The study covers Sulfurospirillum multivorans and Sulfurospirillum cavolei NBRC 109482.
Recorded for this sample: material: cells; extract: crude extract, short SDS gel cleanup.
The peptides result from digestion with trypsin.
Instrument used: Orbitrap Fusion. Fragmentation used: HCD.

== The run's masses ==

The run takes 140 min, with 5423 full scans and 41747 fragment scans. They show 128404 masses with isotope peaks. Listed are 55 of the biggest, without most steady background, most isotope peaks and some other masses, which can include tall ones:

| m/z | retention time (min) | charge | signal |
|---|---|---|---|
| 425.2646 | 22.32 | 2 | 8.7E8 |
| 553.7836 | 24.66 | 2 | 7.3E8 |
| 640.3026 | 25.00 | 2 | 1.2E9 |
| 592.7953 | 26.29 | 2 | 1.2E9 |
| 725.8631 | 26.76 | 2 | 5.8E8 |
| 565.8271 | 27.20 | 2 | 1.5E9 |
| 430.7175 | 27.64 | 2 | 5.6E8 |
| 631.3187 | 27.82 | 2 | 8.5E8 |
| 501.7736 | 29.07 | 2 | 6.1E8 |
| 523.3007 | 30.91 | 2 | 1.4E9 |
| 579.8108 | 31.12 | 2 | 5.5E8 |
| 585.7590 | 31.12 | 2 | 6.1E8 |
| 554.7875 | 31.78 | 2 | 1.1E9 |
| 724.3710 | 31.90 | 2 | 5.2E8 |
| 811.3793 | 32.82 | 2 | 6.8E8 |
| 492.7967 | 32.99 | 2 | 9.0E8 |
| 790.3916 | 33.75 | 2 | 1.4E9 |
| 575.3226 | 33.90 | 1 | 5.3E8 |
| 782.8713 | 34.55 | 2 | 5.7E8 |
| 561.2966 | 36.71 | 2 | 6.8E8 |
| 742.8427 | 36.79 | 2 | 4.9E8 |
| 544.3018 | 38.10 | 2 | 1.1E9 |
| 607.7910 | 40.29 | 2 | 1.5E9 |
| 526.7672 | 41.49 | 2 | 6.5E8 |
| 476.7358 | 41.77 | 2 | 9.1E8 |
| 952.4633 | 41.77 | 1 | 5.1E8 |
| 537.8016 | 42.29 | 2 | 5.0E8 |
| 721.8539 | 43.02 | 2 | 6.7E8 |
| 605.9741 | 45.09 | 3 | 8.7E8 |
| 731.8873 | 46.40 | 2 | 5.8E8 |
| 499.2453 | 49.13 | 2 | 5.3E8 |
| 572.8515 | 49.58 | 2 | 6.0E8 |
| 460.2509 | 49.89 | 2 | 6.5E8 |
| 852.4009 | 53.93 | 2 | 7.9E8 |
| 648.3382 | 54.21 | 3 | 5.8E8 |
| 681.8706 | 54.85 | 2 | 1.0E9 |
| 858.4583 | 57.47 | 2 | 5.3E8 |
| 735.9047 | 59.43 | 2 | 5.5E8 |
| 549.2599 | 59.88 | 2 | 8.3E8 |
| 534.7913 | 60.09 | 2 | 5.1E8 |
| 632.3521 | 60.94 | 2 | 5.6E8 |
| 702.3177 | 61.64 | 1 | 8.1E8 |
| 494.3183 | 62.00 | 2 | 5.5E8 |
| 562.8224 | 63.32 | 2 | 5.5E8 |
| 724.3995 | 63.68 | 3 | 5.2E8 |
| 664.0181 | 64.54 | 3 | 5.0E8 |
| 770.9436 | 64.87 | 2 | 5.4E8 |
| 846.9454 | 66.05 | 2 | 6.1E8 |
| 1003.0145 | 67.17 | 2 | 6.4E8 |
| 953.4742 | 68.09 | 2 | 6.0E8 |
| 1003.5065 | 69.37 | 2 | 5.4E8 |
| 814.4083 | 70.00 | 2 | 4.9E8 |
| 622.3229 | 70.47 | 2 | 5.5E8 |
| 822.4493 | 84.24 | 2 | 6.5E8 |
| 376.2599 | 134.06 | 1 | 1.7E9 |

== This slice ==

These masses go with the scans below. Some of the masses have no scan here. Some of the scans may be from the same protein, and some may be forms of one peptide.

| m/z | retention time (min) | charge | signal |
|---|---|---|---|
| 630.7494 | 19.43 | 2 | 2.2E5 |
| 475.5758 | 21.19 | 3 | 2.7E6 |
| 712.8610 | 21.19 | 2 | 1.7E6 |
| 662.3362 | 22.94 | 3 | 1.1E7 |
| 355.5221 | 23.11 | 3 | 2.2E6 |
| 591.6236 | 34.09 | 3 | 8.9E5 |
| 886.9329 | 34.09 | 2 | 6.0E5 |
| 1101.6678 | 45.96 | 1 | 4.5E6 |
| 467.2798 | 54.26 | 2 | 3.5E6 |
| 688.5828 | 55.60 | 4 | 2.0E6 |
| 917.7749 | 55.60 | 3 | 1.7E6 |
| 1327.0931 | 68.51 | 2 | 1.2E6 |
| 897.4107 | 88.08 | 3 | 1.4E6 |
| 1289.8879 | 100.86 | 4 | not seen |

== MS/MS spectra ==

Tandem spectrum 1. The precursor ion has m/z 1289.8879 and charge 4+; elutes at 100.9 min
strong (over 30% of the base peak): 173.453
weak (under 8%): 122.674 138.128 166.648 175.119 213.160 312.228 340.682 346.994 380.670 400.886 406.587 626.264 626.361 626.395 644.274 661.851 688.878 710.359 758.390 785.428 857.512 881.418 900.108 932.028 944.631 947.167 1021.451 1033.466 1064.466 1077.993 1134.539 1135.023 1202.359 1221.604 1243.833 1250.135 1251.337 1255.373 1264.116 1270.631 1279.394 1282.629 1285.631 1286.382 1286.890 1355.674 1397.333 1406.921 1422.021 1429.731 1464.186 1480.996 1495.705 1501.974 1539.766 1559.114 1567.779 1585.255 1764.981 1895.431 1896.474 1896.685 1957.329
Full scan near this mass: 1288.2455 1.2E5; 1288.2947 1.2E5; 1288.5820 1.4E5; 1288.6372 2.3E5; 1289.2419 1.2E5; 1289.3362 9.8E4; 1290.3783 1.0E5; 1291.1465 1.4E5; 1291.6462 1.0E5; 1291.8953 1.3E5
Sequence: none found

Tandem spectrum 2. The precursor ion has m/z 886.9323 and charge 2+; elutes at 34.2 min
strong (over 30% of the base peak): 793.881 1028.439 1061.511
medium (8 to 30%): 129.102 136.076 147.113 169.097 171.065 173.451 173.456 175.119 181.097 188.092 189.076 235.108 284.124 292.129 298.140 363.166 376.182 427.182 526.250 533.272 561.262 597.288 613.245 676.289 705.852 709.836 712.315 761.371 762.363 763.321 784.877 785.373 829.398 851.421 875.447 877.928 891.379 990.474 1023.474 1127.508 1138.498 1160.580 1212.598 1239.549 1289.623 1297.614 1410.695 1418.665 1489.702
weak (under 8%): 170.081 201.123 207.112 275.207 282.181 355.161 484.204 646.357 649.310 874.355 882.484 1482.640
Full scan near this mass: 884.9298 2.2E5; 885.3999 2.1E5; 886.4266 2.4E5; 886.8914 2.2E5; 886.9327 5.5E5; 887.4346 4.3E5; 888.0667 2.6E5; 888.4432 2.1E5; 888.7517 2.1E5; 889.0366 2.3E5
Sequence: AYQIGVLHESNGQGGDK, 85%; AYQIGLVHESNGQGGDK, 15%
These differ by one swap of neighbours.
Peak identities (best match): 129.102 y1-H2O; 136.076 immonium Y; 147.113 y1; 207.112 a2; 235.108 b2; 363.166 b3; 376.182 y4; 533.272 b5; 561.262 y6; 649.310 y13(2+); 705.852 y14(2+); 761.371 y15-NH3(2+); 851.421 y16(2+); 874.355 y9-NH3; 877.928 precursor-H2O(2+); 882.484 b8; 891.379 y9; 1028.439 y10; 1212.598 b11; 1297.614 y13; 1410.695 y14
Probably mixed in: DAPAEEVADINEDEKK [z=2] - 275.207 y2; 284.124 b3; 355.161 b4; 484.204 b5; 613.245 b6; 712.315 b7; 762.363 y6; 875.447 y7; 990.474 y8; 1061.511 y9; 1160.580 y10; 1289.623 y11; 1418.665 y12; 1489.702 y13

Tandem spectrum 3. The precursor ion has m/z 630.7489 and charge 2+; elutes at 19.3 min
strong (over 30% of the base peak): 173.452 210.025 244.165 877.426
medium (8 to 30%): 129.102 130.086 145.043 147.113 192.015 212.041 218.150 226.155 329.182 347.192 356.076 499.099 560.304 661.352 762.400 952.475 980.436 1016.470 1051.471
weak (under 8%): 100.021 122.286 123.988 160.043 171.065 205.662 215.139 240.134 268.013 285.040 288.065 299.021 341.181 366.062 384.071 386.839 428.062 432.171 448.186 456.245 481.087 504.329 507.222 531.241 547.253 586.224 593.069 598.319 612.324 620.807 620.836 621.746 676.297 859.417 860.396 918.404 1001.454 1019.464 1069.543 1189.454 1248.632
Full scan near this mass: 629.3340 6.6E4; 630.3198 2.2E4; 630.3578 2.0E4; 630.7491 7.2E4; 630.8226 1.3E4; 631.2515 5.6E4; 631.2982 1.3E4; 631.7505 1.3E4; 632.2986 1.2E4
Sequence: none found
Part of the spectrum fits: VSNM(+15.99)VEKPDPK [z=2] - 147.113 y1; 244.165 y2; 448.186 b4; 456.245 y4; 547.253 b5; 676.297 b6; 1016.470 b9

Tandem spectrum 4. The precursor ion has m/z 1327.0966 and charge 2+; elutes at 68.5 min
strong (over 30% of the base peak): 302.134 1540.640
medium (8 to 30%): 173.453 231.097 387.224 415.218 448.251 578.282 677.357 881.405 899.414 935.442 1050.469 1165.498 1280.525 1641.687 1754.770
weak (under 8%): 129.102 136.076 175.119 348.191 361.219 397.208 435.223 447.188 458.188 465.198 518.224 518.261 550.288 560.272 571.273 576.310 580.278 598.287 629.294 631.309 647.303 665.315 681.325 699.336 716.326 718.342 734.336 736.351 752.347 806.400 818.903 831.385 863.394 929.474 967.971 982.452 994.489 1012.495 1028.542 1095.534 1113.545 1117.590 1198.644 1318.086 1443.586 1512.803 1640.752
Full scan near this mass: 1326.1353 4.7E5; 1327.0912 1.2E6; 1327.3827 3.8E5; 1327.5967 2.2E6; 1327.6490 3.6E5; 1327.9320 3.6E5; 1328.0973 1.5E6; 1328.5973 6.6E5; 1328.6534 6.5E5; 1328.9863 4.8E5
Sequence: TEAIYSSFLTPYDDDEETQSSVR, 99%
Peak identities: 136.076 immonium Y; 175.119 y1; 231.097 b2; 302.134 b3; 348.191 internal-AIY; 361.219 y3; 387.224 a4; 397.208 b4-H2O; 415.218 b4; 435.223 internal-AIYS; 448.251 y4; 550.288 a5; 560.272 b5-H2O; 576.310 y5; 578.282 b5; 647.303 b6-H2O; 665.315 b6; 677.357 y6; 734.336 b7-H2O; 752.347 b7; 806.400 y7; 881.405 b8-H2O; 899.414 b8; 935.442 y8; 994.489 b9-H2O; 1012.495 b9; 1050.469 y9; 1095.534 b10-H2O; 1113.545 b10; 1165.498 y10; 1280.525 y11; 1318.086 precursor-H2O(2+); 1443.586 y12; 1540.640 y13; 1641.687 y14; 1754.770 y15

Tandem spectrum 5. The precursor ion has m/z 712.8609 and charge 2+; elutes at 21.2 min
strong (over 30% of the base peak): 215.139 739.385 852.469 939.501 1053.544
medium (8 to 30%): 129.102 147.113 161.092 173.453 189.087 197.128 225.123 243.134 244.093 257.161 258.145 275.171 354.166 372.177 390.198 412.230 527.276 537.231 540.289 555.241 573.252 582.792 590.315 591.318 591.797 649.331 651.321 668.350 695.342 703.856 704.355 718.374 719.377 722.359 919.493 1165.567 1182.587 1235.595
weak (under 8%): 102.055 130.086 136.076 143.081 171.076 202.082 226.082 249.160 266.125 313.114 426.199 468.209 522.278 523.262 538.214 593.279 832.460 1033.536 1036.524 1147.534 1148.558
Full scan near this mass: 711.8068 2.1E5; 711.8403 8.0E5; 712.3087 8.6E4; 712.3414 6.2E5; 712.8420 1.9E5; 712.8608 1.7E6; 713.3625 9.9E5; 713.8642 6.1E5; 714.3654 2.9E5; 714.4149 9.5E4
Sequence: ELENSIAQQHQK, 99%
Peak identities: 102.055 a1; 129.102 y1-H2O; 130.086 y1-NH3; 147.113 y1; 202.082 internal-NS; 215.139 a2; 225.123 b2-H2O; 226.082 internal-EN-H2O; 243.134 b2; 244.093 internal-EN; 257.161 y2-H2O; 258.145 y2-NH3; 266.125 internal-QH; 275.171 y2; 354.166 b3-H2O; 372.177 b3; 412.230 y3; 468.209 b4-H2O; 522.278 y4-H2O; 523.262 y4-NH3; 527.276 y9(2+); 540.289 y4; 555.241 b5-H2O; 573.252 b5; 582.792 y10-H2O(2+); 591.797 y10(2+); 651.321 y5-NH3; 668.350 y5; 703.856 precursor-H2O(2+); 704.355 precursor-H2O(2+) 13C; 722.359 y6-NH3; 739.385 y6; 852.469 y7; 939.501 y8; 1036.524 y9-NH3; 1053.544 y9; 1165.567 y10-NH3; 1182.587 y10

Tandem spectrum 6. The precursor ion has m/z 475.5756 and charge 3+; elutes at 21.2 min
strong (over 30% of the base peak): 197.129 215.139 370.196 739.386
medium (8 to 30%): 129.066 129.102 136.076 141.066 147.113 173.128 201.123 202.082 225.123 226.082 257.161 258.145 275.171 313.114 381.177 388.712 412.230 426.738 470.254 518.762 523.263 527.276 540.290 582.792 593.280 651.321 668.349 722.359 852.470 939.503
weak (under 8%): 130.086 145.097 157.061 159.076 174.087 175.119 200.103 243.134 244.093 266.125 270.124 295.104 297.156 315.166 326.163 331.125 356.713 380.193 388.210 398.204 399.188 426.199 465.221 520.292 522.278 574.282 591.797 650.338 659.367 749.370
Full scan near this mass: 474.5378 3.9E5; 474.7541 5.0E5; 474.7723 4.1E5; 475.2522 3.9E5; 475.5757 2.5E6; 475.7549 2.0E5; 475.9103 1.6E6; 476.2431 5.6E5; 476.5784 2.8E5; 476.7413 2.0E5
Same neutral mass as scan 5, in a different charge state and at about the same time. Shared peaks include that scan's y3, y4, y5, y6, y7, y8, y9(2+) and y10(2+).
Sequence: ELENSIAQQHQK, 99%
Peak identities: 129.102 y1-H2O; 130.086 y1-NH3; 147.113 y1; 173.128 internal-SI-CO; 174.087 internal-NS-CO; 200.103 internal-AQ; 201.123 internal-SI; 202.082 internal-NS; 215.139 a2; 225.123 b2-H2O; 226.082 internal-EN-H2O; 243.134 b2; 244.093 internal-EN; 257.161 y2-H2O; 258.145 y2-NH3; 266.125 internal-QH; 275.171 y2; 297.156 internal-NSI-H2O; 313.114 internal-ENS-H2O; 315.166 internal-NSI; 326.163 y5-NH3(2+); 331.125 internal-ENS; 370.196 y6(2+); 412.230 y3; 426.738 y7(2+); 465.221 internal-AQQH; 470.254 y8(2+); 518.762 y9-NH3(2+); 522.278 y4-H2O; 523.263 y4-NH3; 527.276 y9(2+); 540.290 y4; 582.792 y10-H2O(2+); 591.797 y10(2+); 651.321 y5-NH3; 668.349 y5; 722.359 y6-NH3; 739.386 y6; 852.470 y7; 939.503 y8

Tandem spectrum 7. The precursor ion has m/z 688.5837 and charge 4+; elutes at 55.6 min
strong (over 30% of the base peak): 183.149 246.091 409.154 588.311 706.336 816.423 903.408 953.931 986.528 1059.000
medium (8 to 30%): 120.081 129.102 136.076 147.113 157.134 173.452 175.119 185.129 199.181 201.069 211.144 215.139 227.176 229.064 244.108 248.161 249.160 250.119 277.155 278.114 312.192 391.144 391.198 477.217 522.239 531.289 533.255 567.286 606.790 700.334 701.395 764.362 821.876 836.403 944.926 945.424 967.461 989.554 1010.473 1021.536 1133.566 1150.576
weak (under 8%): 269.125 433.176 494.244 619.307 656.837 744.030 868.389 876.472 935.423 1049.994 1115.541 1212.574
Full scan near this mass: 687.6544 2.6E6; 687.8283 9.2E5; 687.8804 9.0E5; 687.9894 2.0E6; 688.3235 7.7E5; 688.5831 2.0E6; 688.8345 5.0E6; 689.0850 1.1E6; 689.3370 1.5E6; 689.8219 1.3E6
Sequence: MNYLLPITYDTVDHANRDNQETK, 99%
Peak identities: 129.102 y1-H2O; 136.076 immonium Y; 147.113 y1; 183.149 internal-LP-CO; 199.181 internal-LL-CO; 211.144 internal-LP; 215.139 internal-IT; 227.176 internal-LL; 229.064 b2-NH3; 246.091 b2; 248.161 y2; 249.160 internal-YL-CO; 250.119 internal-NY-CO; 277.155 internal-YL; 278.114 internal-NY; 312.192 internal-PIT; 391.144 b3-H2O; 391.198 internal-NYL; 409.154 b3; 494.244 a4; 522.239 b4; 606.790 y10(2+); 619.307 y5; 706.336 y18(3+); 744.030 y19(3+); 764.362 y13(2+); 821.876 y14(2+); 903.408 y15(2+); 944.926 y16-H2O(2+); 945.424 y16-NH3(2+); 953.931 y16(2+); 1010.473 y17(2+); 1049.994 y18-H2O(2+); 1059.000 y18(2+); 1115.541 y19(2+); 1212.574 y10

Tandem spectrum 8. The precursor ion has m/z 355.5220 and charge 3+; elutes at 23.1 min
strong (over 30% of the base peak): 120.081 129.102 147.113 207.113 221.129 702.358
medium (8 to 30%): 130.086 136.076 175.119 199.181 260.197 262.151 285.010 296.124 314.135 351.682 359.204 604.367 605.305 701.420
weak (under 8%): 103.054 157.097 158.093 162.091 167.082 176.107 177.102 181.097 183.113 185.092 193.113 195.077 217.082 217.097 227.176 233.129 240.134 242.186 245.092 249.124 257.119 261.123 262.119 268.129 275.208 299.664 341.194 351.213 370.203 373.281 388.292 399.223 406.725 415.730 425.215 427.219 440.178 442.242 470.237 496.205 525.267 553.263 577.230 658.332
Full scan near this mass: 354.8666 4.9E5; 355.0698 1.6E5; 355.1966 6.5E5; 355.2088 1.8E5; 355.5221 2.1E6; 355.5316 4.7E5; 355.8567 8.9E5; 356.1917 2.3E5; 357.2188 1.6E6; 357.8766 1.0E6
Sequence: unidentified

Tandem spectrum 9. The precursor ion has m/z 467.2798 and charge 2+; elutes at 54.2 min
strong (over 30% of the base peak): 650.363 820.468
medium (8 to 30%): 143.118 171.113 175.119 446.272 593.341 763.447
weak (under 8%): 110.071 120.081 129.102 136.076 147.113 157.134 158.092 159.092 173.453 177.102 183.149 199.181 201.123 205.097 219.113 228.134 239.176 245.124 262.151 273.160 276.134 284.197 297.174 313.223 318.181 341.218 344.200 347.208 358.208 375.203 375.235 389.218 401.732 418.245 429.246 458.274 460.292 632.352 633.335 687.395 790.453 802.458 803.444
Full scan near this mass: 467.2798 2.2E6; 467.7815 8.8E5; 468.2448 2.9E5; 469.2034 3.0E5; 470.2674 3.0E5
Sequence: IGIGFALSR, 99%
Peak identities: 120.081 immonium F; 143.118 a2; 158.092 y1-NH3; 171.113 b2; 175.119 y1; 177.102 internal-GF-CO; 201.123 internal-LS; 205.097 internal-GF; 219.113 internal-FA; 228.134 internal-GIG; 245.124 y2-NH3; 262.151 y2; 276.134 internal-GFA; 284.197 b3; 297.174 y5(2+); 313.223 a4; 318.181 internal-IGF; 341.218 b4; 358.208 y3-NH3; 375.203 internal-GIGF; 375.235 y3; 389.218 internal-IGFA; 401.732 y8-H2O(2+); 429.246 y4-NH3; 446.272 y4; 458.274 precursor-H2O(2+); 593.341 y5; 632.352 y6-H2O; 633.335 y6-NH3; 650.363 y6; 763.447 y7; 802.458 y8-H2O; 803.444 y8-NH3; 820.468 y8

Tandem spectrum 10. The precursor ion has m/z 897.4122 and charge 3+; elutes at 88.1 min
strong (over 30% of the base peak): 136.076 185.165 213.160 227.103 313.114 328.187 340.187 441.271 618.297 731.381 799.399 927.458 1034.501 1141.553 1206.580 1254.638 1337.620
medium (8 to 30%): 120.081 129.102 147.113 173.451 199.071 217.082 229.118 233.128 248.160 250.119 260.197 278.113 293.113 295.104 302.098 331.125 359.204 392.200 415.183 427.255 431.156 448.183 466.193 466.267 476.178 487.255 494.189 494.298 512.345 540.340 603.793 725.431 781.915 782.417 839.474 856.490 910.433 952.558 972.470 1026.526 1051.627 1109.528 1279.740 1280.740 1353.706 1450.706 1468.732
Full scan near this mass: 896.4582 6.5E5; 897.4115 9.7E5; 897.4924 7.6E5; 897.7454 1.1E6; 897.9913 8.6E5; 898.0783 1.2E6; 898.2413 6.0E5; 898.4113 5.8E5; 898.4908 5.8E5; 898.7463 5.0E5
Sequence: ESNYEPELFMIMPHFDTDSFIK, 99%
Peak identities: 120.081 immonium F; 129.102 y1-H2O; 136.076 immonium Y; 147.113 y1; 199.071 b2-H2O; 217.082 b2; 260.197 y2; 313.114 b3-H2O; 331.125 b3; 340.187 internal-PEL; 392.200 internal-LFM; 466.193 a4; 476.178 b4-H2O; 487.255 internal-PELF; 494.189 b4; 494.298 y4; 603.793 y10(2+); 618.297 internal-PELFM; 731.381 internal-PELFMI; 972.470 y8; 1034.501 y17(2+); 1109.528 y9; 1206.580 y10; 1337.620 y11; 1450.706 y12

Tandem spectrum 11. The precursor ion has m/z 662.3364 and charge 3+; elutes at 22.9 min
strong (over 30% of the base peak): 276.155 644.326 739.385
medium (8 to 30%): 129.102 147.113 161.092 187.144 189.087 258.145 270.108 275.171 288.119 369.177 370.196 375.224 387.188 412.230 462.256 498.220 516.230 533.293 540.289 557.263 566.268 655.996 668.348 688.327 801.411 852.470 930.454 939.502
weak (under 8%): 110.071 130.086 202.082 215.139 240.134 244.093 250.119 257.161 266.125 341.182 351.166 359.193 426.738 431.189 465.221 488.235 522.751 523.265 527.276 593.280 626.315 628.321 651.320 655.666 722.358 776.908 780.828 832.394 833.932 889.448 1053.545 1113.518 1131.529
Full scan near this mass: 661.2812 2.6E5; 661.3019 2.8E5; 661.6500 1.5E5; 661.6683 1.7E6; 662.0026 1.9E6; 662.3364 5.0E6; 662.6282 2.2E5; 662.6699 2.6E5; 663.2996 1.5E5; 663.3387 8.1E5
Sequence: TSQNKELENSIAQQHQK via the M+2 peak, 99%
Peak identities: 110.071 immonium H; 129.102 y1-H2O; 130.086 y1-NH3; 147.113 y1; 161.092 a2; 189.087 b2; 202.082 internal-NS; 244.093 internal-EN; 257.161 y2-H2O; 258.145 y2-NH3; 266.125 internal-QH; 275.171 y2; 370.196 y6(2+); 412.230 y3; 426.738 y7(2+); 431.189 b4; 465.221 internal-AQQH; 522.751 b9(2+); 523.265 y4-NH3; 527.276 y9(2+); 540.289 y4; 557.263 b10-H2O(2+); 566.268 b10(2+); 651.320 y5-NH3; 655.666 precursor-H2O(3+); 655.996 precursor-NH3(3+); 668.348 y5; 688.327 b6; 722.358 b13(2+); 739.385 y6; 776.908 y13(2+); 801.411 b7; 833.932 y14(2+); 852.470 y7; 889.448 y15-NH3(2+); 930.454 b8; 939.502 y8; 1053.545 y9; 1113.518 b10-H2O; 1131.529 b10

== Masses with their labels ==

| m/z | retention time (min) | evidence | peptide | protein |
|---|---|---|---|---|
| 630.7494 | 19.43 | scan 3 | no label | - |
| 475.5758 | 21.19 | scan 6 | ELENSIAQQHQK | Phosphatidylcholine 1-acylhydrolase (A0AA86APB9) |
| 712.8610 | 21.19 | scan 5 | ELENSIAQQHQK | Phosphatidylcholine 1-acylhydrolase (A0AA86APB9) |
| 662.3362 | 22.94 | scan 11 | TSQNKELENSIAQQHQK via the M+2 peak | Phosphatidylcholine 1-acylhydrolase (A0AA86APB9) |
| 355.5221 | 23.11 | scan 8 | no label | - |
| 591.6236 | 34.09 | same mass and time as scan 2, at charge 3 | AYQIGVLHESNGQGGDK | a variant or close relative of Phosphatidylcholine 1-acylhydrolase (A0AA86APB9) |
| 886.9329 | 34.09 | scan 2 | AYQIGVLHESNGQGGDK | a variant or close relative of Phosphatidylcholine 1-acylhydrolase (A0AA86APB9) |
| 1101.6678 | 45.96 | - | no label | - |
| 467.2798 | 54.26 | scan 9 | IGIGFALSR | Phosphatidylcholine 1-acylhydrolase (A0AA86APB9) |
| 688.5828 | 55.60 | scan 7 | MNYLLPITYDTVDHANRDNQETK | Phosphatidylcholine 1-acylhydrolase (A0AA86APB9) |
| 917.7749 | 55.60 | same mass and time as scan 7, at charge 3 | MNYLLPITYDTVDHANRDNQETK | Phosphatidylcholine 1-acylhydrolase (A0AA86APB9) |
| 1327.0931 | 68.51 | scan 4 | TEAIYSSFLTPYDDDEETQSSVR | Phosphatidylcholine 1-acylhydrolase (A0AA86APB9) |
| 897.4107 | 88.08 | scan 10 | ESNYEPELFMIMPHFDTDSFIK | Phosphatidylcholine 1-acylhydrolase (A0AA86APB9) |
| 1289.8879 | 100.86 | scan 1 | no label | - |

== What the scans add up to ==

- Scans 2, 4, 5, 6, 7, 9, 10 and 11: 7 peptides of Phosphatidylcholine 1-acylhydrolase (SMUL_3235, A0AA86APB9) or of its close relatives.